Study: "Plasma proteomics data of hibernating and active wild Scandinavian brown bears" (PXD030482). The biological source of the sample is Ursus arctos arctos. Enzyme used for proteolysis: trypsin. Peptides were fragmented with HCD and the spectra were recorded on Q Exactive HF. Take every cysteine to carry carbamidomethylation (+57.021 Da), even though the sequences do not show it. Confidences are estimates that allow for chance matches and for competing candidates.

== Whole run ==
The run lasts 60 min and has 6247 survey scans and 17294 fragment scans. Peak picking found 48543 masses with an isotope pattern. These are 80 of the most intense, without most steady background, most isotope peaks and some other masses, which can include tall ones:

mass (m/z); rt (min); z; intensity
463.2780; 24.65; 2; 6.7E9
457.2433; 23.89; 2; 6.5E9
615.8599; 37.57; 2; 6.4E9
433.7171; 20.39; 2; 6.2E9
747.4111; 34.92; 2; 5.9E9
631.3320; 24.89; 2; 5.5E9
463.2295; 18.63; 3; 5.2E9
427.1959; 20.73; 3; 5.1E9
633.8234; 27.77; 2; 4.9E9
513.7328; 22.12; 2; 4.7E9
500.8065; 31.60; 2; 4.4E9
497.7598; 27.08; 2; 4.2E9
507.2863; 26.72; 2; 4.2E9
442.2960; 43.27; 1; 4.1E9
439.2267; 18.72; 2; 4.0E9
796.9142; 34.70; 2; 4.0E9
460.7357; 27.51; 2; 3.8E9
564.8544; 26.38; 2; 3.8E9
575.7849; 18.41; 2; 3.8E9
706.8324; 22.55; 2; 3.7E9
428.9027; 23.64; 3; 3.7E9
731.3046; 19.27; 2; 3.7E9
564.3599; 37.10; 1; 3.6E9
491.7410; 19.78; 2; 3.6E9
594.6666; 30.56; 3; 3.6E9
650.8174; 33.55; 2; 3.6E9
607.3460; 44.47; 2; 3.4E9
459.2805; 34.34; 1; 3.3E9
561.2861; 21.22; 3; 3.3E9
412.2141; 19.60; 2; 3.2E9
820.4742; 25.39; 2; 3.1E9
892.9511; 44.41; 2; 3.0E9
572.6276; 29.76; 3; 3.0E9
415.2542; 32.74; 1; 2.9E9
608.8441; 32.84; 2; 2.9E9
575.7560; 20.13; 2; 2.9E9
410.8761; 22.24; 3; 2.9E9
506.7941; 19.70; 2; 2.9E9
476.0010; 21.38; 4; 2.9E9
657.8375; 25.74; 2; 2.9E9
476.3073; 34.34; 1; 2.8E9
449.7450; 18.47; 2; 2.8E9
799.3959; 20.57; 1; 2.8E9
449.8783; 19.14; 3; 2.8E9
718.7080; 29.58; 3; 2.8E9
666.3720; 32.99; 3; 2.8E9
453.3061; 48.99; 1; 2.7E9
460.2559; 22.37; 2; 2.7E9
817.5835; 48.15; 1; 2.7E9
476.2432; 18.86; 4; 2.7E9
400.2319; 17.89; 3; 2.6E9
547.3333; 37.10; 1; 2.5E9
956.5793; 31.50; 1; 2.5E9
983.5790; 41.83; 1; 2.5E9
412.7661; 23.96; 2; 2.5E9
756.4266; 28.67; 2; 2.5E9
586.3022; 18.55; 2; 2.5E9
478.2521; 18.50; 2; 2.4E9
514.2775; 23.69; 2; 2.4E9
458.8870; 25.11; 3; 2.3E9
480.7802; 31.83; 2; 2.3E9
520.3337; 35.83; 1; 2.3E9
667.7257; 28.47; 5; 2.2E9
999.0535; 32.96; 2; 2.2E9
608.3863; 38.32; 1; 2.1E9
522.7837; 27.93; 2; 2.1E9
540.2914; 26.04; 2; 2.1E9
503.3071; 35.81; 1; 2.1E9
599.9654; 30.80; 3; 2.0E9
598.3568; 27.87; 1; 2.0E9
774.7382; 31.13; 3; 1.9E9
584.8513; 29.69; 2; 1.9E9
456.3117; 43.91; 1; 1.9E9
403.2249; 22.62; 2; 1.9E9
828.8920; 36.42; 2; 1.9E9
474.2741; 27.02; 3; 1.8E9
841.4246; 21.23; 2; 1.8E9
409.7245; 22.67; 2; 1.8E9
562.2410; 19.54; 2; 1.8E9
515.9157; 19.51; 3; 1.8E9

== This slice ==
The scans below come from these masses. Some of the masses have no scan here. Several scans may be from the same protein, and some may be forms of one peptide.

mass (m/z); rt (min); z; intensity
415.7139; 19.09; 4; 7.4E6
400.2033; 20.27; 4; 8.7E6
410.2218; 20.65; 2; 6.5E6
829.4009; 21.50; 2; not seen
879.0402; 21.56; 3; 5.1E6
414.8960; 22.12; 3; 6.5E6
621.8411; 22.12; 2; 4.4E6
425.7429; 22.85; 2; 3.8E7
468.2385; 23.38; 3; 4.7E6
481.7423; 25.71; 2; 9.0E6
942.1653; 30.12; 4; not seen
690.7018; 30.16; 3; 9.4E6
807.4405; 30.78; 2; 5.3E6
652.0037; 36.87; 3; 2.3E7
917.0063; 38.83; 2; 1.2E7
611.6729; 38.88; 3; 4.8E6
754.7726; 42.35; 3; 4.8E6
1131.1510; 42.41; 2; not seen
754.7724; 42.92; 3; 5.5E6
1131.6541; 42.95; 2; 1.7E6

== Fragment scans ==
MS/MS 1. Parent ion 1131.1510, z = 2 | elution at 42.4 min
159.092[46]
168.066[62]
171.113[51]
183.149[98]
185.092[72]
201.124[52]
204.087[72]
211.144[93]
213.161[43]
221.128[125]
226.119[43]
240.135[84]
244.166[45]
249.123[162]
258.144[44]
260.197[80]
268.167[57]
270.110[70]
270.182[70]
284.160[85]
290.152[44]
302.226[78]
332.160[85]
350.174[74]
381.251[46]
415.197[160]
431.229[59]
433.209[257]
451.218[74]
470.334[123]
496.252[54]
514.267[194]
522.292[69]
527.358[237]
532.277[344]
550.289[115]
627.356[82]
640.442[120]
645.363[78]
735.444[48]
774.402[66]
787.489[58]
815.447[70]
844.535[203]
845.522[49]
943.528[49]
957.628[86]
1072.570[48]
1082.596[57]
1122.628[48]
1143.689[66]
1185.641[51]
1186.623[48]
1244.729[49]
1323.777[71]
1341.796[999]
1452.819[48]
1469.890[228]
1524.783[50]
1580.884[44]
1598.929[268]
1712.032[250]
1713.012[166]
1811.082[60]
Top candidate: TFTTVIEKPTWLGFLGPIIK
Reliability: confident
Alternatives: none close
Fragment annotation:
159.092 immonium W
171.113 internal LG
183.149 internal PI-CO
201.124 internal TV
211.144 internal PI
213.161 internal VI
221.128 a2+
240.135 internal EK-H2O
249.123 b2+
258.144 internal EK
260.197 y2+
268.167 internal LGP
332.160 b3-H2O+
350.174 b3+
381.251 internal LGPI
433.209 b4-H2O+
451.218 b4+
470.334 y4+
522.292 a5+
527.358 y5+
532.277 b5-H2O+
550.289 b5+
640.442 y6+
645.363 b6-H2O+
735.444 y13++
774.402 b7-H2O+
844.535 y8+
957.628 y9+
1122.628 precursor-NH3++
1143.689 y10+
1244.729 y11+
1323.777 y12-H2O+
1341.796 y12+
1469.890 y13+
1598.929 y14+
1712.032 y15+
1811.082 y16+

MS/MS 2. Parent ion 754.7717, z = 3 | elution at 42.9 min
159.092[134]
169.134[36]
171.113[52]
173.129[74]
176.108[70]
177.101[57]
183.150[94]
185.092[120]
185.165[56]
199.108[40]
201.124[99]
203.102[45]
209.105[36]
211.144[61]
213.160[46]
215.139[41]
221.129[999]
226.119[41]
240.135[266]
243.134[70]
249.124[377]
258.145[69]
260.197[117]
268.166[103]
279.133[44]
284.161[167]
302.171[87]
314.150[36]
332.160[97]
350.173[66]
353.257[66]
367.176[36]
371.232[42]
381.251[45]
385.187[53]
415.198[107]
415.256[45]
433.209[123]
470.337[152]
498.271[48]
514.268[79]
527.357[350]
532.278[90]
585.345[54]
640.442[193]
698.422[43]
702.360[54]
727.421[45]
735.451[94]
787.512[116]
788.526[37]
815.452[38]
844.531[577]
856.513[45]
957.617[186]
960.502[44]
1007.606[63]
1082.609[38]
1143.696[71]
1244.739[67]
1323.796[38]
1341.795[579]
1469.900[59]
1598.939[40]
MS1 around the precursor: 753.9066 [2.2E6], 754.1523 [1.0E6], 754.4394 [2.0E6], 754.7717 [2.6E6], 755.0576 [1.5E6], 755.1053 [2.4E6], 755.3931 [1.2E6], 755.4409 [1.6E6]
Top candidate: TFTTVIEKPTWLGFLGPIIK isolated at M+1
Reliability: confident
Alternatives: none close
Fragment annotation:
159.092 immonium W
171.113 internal LG
173.129 internal TV-CO
183.150 internal PI-CO
185.092 internal TT-H2O
185.165 internal VI-CO
199.108 internal PT
201.124 internal TV
203.102 internal TT
211.144 internal PI
213.160 internal VI
215.139 internal IE-CO
221.129 a2+
240.135 internal EK-H2O
243.134 internal IE
249.124 b2+
258.145 internal EK
260.197 y2+
268.166 internal LGP
284.161 internal TTV-H2O
302.171 internal TTV
332.160 b3-H2O+
350.173 b3+
367.176 internal PTW-H2O
371.232 internal IEK
381.251 internal LGPI
385.187 internal PTW
415.256 internal TTVI
433.209 b4-H2O+
470.337 y4+
498.271 internal PTWL
527.357 y5+
532.278 b5-H2O+
640.442 y6+
702.360 internal PTWLGF
735.451 y13++
787.512 y7+
844.531 y8+
856.513 y15++
957.617 y9+
1143.696 y10+
1244.739 y11+
1323.796 y12-H2O+
1341.795 y12+
1469.900 y13+
1598.939 y14+

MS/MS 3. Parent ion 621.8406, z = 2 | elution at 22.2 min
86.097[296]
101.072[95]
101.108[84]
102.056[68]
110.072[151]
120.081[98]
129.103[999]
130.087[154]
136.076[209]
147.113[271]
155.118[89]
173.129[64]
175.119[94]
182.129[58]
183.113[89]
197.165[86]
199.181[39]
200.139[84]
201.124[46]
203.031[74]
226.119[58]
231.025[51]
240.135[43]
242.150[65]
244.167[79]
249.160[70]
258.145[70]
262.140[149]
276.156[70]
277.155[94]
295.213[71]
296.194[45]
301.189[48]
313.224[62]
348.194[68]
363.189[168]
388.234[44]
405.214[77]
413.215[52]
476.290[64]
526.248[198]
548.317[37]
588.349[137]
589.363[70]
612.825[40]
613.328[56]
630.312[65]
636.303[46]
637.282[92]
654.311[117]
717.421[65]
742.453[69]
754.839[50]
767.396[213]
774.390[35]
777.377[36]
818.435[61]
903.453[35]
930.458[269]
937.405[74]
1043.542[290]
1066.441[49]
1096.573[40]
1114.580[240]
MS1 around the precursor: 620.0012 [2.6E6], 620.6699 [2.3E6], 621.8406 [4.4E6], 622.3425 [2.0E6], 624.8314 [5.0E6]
Top candidate: KALYLQYTDK
Reliability: confident
Alternatives: none close
Fragment annotation:
86.097 immonium L/I
101.072 immonium Q
101.108 a1+
129.103 y1-H2O+
130.087 y1-NH3+
136.076 immonium Y
147.113 y1+
182.129 b2-H2O+
183.113 b2-NH3+
200.139 b2+
242.150 internal LQ
249.160 internal LY-CO
262.140 y2+
277.155 internal LY
295.213 b3-H2O+
296.194 b3-NH3+
313.224 b3+
348.194 internal ALY
363.189 y3+
405.214 internal YLQ
476.290 b4+
526.248 y4+
613.328 precursor-NH3++
636.303 y5-H2O+
637.282 y5-NH3+
654.311 y5+
767.396 y6+
930.458 y7+
1043.542 y8+
1096.573 b9+
1114.580 y9+

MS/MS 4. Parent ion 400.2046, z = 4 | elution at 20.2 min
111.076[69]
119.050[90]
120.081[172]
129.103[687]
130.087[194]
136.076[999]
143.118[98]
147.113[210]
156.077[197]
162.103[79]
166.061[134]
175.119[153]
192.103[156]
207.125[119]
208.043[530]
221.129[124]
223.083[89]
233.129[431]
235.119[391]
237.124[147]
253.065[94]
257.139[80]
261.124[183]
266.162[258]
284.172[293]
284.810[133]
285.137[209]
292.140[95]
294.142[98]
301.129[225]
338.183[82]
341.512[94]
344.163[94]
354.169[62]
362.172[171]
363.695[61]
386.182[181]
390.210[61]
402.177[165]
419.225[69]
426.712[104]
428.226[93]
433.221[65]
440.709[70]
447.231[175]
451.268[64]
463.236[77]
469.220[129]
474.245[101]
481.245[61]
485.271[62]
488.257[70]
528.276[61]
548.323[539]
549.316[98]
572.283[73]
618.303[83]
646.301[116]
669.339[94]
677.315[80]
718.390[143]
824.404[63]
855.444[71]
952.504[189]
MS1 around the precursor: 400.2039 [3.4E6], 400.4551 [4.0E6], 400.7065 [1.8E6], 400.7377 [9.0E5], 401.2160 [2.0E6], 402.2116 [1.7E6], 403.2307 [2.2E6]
Top candidate: PYTFHPHGITYHK
Reliability: confident
Alternatives: none close
Fragment annotation:
120.081 immonium F
129.103 y1-H2O+
130.087 y1-NH3+
136.076 immonium Y
147.113 y1+
221.129 y5+++
233.129 a2+
261.124 b2+
266.162 y2-H2O+
284.172 y2+
292.140 internal PHG
294.142 b7+++
344.163 b3-H2O+
362.172 b3+
386.182 internal TFH
402.177 internal TYH
419.225 y7-H2O++
428.226 y7++
440.709 b7++
447.231 y3+
469.220 b8++
618.303 a5+
646.301 b5+
669.339 y11++
718.390 y6+
855.444 y7+
952.504 y8+

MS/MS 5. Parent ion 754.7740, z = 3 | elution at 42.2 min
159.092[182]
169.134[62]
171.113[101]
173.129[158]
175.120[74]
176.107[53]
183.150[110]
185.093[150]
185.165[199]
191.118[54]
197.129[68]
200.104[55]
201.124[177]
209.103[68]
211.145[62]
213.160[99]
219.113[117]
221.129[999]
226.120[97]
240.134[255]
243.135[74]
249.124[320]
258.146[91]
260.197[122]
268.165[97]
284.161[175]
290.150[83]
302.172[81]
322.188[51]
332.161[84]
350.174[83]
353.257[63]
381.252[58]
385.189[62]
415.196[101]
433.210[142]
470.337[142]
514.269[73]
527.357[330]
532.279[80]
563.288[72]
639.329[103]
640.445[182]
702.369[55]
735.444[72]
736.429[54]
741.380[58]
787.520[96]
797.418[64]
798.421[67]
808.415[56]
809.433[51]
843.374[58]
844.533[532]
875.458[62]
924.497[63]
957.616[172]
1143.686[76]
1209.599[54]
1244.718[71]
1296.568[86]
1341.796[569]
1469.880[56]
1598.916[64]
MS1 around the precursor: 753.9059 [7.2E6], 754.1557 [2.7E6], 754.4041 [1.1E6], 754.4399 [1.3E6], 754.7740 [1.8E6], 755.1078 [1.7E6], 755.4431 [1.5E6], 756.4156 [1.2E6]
Top candidate: TFTTVIEKPTWLGFLGPIIK isolated at M+1
Reliability: confident
Alternatives: none close
Fragment annotation:
159.092 immonium W
171.113 internal LG
173.129 internal TV-CO
183.150 internal PI-CO
185.165 internal VI-CO
201.124 internal TV
211.145 internal PI
213.160 internal VI
221.129 a2+
240.134 internal EK-H2O
243.135 internal IE
249.124 b2+
258.146 internal EK
260.197 y2+
268.165 internal LGP
284.161 internal TTV-H2O
302.172 internal TTV
332.161 b3-H2O+
350.174 b3+
381.252 internal LGPI
385.189 internal PTW
433.210 b4-H2O+
470.337 y4+
527.357 y5+
532.279 b5-H2O+
640.445 y6+
735.444 y13++
787.520 y7+
844.533 y8+
957.616 y9+
1143.686 y10+
1244.718 y11+
1341.796 y12+
1469.880 y13+
1598.916 y14+

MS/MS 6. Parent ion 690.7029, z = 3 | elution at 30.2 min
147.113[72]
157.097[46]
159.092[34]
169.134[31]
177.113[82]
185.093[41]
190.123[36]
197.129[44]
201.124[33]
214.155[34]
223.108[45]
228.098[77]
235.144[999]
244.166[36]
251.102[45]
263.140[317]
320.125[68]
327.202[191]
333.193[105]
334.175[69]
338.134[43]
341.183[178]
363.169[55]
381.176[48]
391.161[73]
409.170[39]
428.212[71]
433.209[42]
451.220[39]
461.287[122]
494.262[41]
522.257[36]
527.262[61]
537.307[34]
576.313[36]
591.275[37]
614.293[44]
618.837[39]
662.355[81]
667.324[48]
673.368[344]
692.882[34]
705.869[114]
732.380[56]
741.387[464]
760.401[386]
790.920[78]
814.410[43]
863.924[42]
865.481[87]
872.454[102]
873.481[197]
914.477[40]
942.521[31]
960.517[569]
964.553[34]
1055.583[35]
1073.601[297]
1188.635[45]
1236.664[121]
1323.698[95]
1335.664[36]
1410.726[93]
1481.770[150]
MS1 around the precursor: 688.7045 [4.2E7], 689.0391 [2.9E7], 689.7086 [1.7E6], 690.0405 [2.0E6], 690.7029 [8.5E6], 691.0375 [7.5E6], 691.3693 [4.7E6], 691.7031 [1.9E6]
Top candidate: QLSGGQNPVSHVYLEVVSR isolated at M+1
Reliability: possible
Alternatives: none close
Fragment annotation:
214.155 a2+
667.324 b7-H2O+
692.882 y12++
732.380 b14-NH3++
741.387 y13-NH3++
865.481 y7+
914.477 y17++
964.553 y8+
1188.635 y10+
1481.770 y13-NH3+

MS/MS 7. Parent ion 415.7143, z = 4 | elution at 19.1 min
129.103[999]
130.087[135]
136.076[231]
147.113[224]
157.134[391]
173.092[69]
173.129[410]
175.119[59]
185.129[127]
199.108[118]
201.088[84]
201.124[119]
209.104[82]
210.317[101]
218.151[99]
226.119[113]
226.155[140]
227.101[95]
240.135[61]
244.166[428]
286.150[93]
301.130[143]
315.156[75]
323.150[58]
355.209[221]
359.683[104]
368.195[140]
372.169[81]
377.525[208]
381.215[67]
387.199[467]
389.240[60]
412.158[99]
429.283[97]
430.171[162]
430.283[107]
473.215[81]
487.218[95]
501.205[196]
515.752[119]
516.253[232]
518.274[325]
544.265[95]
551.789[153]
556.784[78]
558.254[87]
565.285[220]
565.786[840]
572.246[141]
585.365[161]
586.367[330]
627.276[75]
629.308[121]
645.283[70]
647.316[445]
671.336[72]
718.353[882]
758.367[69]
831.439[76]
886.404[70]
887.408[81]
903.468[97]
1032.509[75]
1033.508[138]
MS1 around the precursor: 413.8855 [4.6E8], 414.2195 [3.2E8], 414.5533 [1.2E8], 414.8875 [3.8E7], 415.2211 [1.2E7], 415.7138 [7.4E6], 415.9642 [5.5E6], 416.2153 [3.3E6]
Top candidate: none found

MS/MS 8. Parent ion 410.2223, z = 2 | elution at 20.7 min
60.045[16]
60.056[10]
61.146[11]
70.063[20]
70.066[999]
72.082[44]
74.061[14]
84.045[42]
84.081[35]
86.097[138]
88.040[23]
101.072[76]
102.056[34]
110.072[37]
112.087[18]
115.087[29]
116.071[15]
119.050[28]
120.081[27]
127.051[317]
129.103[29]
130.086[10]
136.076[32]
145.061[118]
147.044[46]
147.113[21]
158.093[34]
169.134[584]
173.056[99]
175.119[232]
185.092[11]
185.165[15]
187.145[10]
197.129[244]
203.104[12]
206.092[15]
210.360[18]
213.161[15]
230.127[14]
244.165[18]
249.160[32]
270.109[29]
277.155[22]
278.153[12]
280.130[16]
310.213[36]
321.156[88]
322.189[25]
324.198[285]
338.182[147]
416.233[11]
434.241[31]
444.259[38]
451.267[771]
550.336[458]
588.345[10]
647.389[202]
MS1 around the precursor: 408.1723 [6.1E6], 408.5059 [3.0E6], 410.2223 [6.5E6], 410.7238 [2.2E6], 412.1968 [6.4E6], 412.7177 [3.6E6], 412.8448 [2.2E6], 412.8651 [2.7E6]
Top candidate: GDPVIYR
Reliability: confident
Alternatives: none close
Fragment annotation:
70.066 immonium P
72.082 immonium V
86.097 immonium L/I
88.040 immonium D
112.087 immonium R-NH3
136.076 immonium Y
145.061 a2+
158.093 y1-NH3+
169.134 internal PV-CO
173.056 b2+
175.119 y1+
185.165 internal VI-CO
197.129 internal PV
213.161 internal VI
249.160 internal IY-CO
270.109 b3+
277.155 internal IY
310.213 internal PVI
321.156 y2-NH3+
324.198 y5++
338.182 y2+
434.241 y3-NH3+
451.267 y3+
550.336 y4+
647.389 y5+

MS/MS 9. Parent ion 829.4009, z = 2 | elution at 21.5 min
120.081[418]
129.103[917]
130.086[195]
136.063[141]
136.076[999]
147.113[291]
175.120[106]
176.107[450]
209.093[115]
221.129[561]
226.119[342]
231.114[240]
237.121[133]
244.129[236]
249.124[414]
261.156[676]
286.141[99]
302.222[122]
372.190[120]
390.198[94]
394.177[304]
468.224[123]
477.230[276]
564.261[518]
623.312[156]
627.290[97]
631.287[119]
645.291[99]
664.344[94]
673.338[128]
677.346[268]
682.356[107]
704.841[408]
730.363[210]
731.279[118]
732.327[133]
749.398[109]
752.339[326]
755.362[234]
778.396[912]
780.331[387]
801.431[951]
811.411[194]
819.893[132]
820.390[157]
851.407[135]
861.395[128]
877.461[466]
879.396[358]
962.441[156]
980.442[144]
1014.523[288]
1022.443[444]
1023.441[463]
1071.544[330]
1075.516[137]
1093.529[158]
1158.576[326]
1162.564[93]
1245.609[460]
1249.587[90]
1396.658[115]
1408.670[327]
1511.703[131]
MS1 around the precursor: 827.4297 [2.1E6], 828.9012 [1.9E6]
Top candidate: FTYSSGHVTLSSENK isolated at M+1
Reliability: confident
Alternatives: none close
Fragment annotation:
120.081 immonium F
129.103 y1-H2O+
130.086 y1-NH3+
136.076 immonium Y
147.113 y1+
221.129 a2+
231.114 b2-H2O+
244.129 y2-NH3+
249.124 b2+
261.156 y2+
372.190 y3-H2O+
390.198 y3+
394.177 b3-H2O+
477.230 y4+
564.261 y5+
623.312 y12++
677.346 y6+
704.841 y13++
752.339 a7+
755.362 y14++
778.396 y7+
780.331 b7+
819.893 precursor-H2O++
820.390 precursor-NH3++
851.407 a8+
861.395 b8-H2O+
877.461 y8+
879.396 b8+
962.441 b9-H2O+
980.442 b9+
1014.523 y9+
1071.544 y10+
1075.516 b10-H2O+
1093.529 b10+
1158.576 y11+
1162.564 b11-H2O+
1245.609 y12+
1249.587 b12-H2O+
1408.670 y13+

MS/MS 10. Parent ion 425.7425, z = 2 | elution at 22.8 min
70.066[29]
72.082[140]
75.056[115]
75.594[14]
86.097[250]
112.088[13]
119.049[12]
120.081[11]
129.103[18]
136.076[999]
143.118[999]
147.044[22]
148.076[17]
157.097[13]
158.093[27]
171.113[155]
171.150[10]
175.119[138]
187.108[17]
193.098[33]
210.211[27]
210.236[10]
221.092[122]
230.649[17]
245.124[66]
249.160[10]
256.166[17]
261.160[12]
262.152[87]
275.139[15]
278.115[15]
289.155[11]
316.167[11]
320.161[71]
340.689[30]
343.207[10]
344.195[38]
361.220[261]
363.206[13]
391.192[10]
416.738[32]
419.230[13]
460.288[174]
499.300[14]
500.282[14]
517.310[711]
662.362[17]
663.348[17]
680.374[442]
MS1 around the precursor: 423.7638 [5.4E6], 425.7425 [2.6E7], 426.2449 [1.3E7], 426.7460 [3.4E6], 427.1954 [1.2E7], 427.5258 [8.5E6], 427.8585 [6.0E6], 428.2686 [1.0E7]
Top candidate: GIYGVVSR
Reliability: confident
Alternatives: none close
Fragment annotation:
72.082 immonium V
86.097 immonium L/I
112.088 immonium R-NH3
129.103 internal GV-CO
136.076 immonium Y
143.118 a2+
157.097 internal GV
158.093 y1-NH3+
171.113 b2+
175.119 y1+
187.108 internal VS
193.098 internal YG-CO
221.092 internal YG
230.649 y4++
245.124 y2-NH3+
256.166 internal GVV
262.152 y2+
316.167 b3-H2O+
320.161 internal YGV
340.689 y6++
343.207 y3-H2O+
344.195 y3-NH3+
361.220 y3+
416.738 precursor-H2O++
419.230 internal YGVV
460.288 y4+
499.300 y5-H2O+
500.282 y5-NH3+
517.310 y5+
662.362 y6-H2O+
663.348 y6-NH3+
680.374 y6+

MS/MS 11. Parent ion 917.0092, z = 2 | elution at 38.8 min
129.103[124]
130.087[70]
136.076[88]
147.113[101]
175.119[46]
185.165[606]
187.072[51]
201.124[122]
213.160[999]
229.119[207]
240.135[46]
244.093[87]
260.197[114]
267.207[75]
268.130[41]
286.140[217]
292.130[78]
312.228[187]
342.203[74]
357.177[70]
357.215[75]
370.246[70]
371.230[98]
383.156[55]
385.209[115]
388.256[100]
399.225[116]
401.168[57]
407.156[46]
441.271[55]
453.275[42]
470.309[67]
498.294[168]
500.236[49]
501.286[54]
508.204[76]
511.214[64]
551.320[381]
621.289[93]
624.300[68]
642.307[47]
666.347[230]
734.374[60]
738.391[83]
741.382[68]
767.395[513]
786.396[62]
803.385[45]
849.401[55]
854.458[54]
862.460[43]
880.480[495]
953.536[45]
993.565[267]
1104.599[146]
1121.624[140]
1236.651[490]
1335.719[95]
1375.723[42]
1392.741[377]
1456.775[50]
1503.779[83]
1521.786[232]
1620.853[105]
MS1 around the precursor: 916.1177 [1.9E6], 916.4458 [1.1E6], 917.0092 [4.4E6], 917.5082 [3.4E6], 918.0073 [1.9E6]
Top candidate: VLVEGVDQLLTDYQIK
Reliability: confident
Alternatives: none close
Fragment annotation:
129.103 y1-H2O+
130.087 y1-NH3+
136.076 immonium Y
147.113 y1+
185.165 a2+
187.072 internal EG
201.124 internal VE-CO
213.160 b2+
229.119 internal VE
244.093 internal DQ
260.197 y2+
268.130 internal VEG-H2O
286.140 internal VEG
292.130 internal YQ
312.228 b3+
342.203 internal LVE
357.177 internal DQL
370.246 y3-H2O+
371.230 y3-NH3+
385.209 internal VEGV
388.256 y3+
399.225 internal LVEG
401.168 internal EGVD
407.156 internal DYQ
441.271 b4+
498.294 b5+
508.204 internal TDYQ
551.320 y4+
666.347 y5+
767.395 y6+
880.480 y7+
953.536 b9+
993.565 y8+
1104.599 y9-NH3+
1121.624 y9+
1236.651 y10+
1335.719 y11+
1375.723 y12-NH3+
1392.741 y12+
1503.779 y13-H2O+
1521.786 y13+
1620.853 y14+

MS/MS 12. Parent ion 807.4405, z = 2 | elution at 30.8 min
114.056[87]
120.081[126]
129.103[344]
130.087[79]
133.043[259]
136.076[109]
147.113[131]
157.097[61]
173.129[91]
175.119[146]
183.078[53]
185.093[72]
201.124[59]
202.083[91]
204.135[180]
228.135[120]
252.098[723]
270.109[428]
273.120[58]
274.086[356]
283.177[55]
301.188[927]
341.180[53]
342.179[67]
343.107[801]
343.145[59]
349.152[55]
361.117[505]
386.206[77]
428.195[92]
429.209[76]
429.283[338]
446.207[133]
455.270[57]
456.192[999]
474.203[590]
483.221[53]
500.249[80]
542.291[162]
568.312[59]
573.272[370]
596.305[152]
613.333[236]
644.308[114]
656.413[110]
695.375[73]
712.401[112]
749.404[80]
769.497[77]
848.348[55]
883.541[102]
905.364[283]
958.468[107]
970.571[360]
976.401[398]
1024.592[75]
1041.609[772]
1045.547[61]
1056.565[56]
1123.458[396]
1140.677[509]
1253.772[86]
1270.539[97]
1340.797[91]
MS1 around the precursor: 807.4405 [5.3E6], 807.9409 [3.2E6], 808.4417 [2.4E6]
Top candidate: (ac)-ACSLVASNLNLKPGK
Reliability: confident
Alternatives: none close
Fragment annotation:
114.056 b1+
129.103 y1-H2O+
130.087 y1-NH3+
133.043 immonium C(cam)
147.113 y1+
173.129 internal SL-CO
201.124 internal SL
202.083 internal SN
204.135 y2+
228.135 internal NL
273.120 internal ASN
274.086 b2+
283.177 y3-H2O+
301.188 y3+
342.179 internal NLN
343.107 b3-H2O+
361.117 b3+
386.206 internal ASNL
429.209 internal SNLN
429.283 y4+
446.207 a4+
456.192 b4-H2O+
474.203 b4+
573.272 b5+
644.308 b6+
656.413 y6+
769.497 y7+
883.541 y8+
958.468 b9+
970.571 y9+
1041.609 y10+
1140.677 y11+
1253.772 y12+
1340.797 y13+

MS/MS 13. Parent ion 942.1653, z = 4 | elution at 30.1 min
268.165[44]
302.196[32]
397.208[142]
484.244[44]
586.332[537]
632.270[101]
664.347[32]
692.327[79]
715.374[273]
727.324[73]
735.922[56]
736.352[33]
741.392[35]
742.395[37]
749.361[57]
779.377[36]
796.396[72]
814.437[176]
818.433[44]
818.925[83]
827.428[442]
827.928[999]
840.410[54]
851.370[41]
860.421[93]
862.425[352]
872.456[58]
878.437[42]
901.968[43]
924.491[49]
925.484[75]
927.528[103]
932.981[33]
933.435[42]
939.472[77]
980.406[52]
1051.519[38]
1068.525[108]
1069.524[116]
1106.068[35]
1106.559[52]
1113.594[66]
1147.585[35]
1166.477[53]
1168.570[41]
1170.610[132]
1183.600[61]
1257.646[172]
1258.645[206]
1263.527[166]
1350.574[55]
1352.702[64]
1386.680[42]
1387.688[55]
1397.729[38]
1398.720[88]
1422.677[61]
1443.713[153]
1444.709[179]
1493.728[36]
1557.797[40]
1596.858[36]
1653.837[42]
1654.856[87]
Top candidate: ADDKVYPGEQYTYVLDANQDQSPGEEDSNCVTR isolated at M+2
Reliability: possible
Alternatives: none close
Fragment annotation:
632.270 y11++
692.327 b6+
736.352 y6+
851.370 y7+
980.406 y8+
1166.477 y10+
1263.527 y11+
1350.574 y12+

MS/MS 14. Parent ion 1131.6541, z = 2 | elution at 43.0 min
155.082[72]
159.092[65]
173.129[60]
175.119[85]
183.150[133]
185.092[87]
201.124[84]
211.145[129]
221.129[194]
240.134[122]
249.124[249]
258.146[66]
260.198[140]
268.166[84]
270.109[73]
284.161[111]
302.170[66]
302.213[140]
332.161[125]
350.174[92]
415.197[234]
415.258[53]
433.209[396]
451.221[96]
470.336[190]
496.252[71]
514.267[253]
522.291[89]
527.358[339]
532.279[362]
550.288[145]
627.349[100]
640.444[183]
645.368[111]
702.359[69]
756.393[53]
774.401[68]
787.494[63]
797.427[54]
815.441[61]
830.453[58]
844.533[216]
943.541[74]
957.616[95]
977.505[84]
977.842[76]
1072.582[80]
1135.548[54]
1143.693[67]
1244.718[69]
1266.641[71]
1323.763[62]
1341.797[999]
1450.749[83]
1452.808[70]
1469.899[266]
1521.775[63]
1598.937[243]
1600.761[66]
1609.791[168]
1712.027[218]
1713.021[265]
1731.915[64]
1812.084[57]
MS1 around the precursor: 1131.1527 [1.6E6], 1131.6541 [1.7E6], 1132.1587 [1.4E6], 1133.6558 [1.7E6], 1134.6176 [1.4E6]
Top candidate: TFTTVIEKPTWLGFLGPIIK isolated at M+1
Reliability: confident
Alternatives: none close
Fragment annotation:
155.082 internal GP
159.092 immonium W
173.129 internal TV-CO
183.150 internal PI-CO
201.124 internal TV
211.145 internal PI
221.129 a2+
240.134 internal EK-H2O
249.124 b2+
258.146 internal EK
260.198 y2+
268.166 internal LGP
284.161 internal TTV-H2O
302.170 internal TTV
332.161 b3-H2O+
350.174 b3+
415.258 internal TTVI
433.209 b4-H2O+
451.221 b4+
470.336 y4+
522.291 a5+
527.358 y5+
532.279 b5-H2O+
550.288 b5+
640.444 y6+
645.368 b6-H2O+
702.359 internal PTWLGF
774.401 b7-H2O+
844.533 y8+
957.616 y9+
1143.693 y10+
1341.797 y12+
1469.899 y13+
1598.937 y14+
1712.027 y15+
1713.021 y15+ isotope

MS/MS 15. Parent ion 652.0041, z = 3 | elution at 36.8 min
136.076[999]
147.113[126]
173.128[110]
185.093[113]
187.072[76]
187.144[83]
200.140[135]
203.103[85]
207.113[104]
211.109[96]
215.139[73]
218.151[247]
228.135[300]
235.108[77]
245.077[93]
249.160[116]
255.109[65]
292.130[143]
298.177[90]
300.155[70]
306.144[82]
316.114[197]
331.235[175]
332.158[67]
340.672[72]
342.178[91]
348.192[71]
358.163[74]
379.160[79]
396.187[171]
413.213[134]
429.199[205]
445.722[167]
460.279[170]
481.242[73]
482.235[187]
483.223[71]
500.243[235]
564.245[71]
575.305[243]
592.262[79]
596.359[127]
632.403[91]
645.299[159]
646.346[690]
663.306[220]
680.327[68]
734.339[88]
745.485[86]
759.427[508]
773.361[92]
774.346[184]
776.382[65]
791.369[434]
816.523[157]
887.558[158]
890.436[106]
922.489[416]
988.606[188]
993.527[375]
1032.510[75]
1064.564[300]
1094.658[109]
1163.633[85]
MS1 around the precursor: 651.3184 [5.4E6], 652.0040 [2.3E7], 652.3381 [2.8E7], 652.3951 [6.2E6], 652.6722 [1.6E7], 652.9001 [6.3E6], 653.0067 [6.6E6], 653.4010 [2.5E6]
Top candidate: RSGGSRAHLAVAGAANM(ox)SPK
Reliability: likely
Alternatives: RSGGSRAHLAAVGAANM(ox)SPK [unlikely]
Two adjacent residues could be the other way round.
Fragment annotation (best match):
147.113 y1+
228.135 internal VAG
332.158 y6++
396.187 y8++
481.242 y10++
645.299 y6-H2O+
646.346 b14++
663.306 y6+
734.339 y7+
773.361 y8-H2O+
774.346 y8-NH3+
791.369 y8+
890.436 y19-H2O++
922.489 b9+
993.527 b10+
1032.510 y11+
1163.633 b12+

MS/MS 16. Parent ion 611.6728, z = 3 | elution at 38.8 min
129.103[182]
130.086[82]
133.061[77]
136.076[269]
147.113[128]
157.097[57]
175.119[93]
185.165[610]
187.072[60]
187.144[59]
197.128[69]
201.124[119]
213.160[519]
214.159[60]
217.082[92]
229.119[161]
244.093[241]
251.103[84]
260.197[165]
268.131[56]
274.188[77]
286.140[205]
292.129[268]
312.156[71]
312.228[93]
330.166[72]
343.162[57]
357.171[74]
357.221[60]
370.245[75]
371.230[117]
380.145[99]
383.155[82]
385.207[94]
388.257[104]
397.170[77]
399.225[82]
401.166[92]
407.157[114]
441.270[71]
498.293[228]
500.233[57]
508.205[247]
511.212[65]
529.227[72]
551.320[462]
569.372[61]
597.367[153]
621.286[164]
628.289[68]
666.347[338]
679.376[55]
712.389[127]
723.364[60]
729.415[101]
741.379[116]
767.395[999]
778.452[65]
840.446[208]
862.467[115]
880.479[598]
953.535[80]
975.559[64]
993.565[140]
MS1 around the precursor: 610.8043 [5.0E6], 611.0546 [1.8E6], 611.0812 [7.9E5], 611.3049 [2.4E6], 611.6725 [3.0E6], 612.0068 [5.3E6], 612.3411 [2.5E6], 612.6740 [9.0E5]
The same neutral mass as scan 11, in a different charge state and at about the same time. The peaks in common include scan 11's y1+, y2+, y3+, y4+, y5+, y6+, y7+ and y8+.
Top candidate: VLVEGVDQLLTDYQIK
Reliability: confident
Alternatives: none close
Fragment annotation:
129.103 y1-H2O+
130.086 y1-NH3+
136.076 immonium Y
147.113 y1+
157.097 internal GV
185.165 a2+
187.072 internal EG
201.124 internal VE-CO
213.160 b2+
217.082 internal TD
229.119 internal VE
244.093 internal DQ
260.197 y2+
268.131 internal VEG-H2O
286.140 internal VEG
292.129 internal YQ
312.156 internal LTD-H2O
312.228 b3+
330.166 internal LTD
343.162 internal VDQ
370.245 y3-H2O+
371.230 y3-NH3+
380.145 internal TDY
385.207 internal VEGV
388.257 y3+
399.225 internal LVEG
401.166 internal EGVD
407.157 internal DYQ
441.270 b4+
498.293 b5+
508.205 internal TDYQ
551.320 y4+
597.367 b6+
666.347 y5+
712.389 b7+
767.395 y6+
840.446 b8+
862.467 y7-H2O+
880.479 y7+
953.535 b9+
975.559 y8-H2O+
993.565 y8+

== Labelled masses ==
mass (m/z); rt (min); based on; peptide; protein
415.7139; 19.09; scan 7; unknown; -
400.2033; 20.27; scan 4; PYTFHPHGITYHK; ferroxidase (A0A452QU26)
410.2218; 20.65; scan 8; GDPVIYR; Complement C5 (A0A452QL31)
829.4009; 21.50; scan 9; FTYSSGHVTLSSENK isolated at M+1; Complement C5 (A0A452QL31)
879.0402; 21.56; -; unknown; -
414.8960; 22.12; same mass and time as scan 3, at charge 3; KALYLQYTDK; ferroxidase (A0A452QU26)
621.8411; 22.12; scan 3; KALYLQYTDK; ferroxidase (A0A452QU26)
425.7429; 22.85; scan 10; GIYGVVSR; Complement C5 (A0A452QL31)
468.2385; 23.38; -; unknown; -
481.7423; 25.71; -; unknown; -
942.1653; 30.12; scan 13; ADDKVYPGEQYTYVLDANQDQSPGEEDSNCVTR isolated at M+2 (uncertain); ferroxidase (A0A452QU26), if the peptide is right
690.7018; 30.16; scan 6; QLSGGQNPVSHVYLEVVSR isolated at M+1 (uncertain); Complement C5 (A0A452QL31), if the peptide is right
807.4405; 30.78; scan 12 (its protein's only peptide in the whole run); (ac)-ACSLVASNLNLKPGK; LGALS1 (rests on one peptide)
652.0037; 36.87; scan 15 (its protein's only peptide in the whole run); RSGGSRAHLAVAGAANM(ox)SPK (uncertain); FAM71A, if the peptide is right (rests on one peptide)
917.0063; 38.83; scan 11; VLVEGVDQLLTDYQIK; Complement C5 (A0A452QL31)
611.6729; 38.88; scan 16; VLVEGVDQLLTDYQIK; Complement C5 (A0A452QL31)
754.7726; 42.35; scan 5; TFTTVIEKPTWLGFLGPIIK isolated at M+1; ferroxidase (A0A452QU26)
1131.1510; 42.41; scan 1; TFTTVIEKPTWLGFLGPIIK; ferroxidase (A0A452QU26)
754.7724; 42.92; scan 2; TFTTVIEKPTWLGFLGPIIK isolated at M+1; ferroxidase (A0A452QU26)
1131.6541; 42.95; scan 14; TFTTVIEKPTWLGFLGPIIK isolated at M+1; ferroxidase (A0A452QU26)

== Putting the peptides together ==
- Scans 1, 2, 3, 4, 5 and 14: 3 peptides of ferroxidase (CP, A0A452QU26, Ursus americanus). These scans cover residues 68-97 and 115-127 of its 1056 residues. Scan 13 may belong here too.
- Scans 8, 9, 10, 11 and 16: 4 peptides of Complement C5 (C5, A0A452QL31, Ursus americanus). These scans cover residues 64-78, 948-955, 1220-1226 and 1456-1471 of its 1694 residues. Scan 6 may belong here too.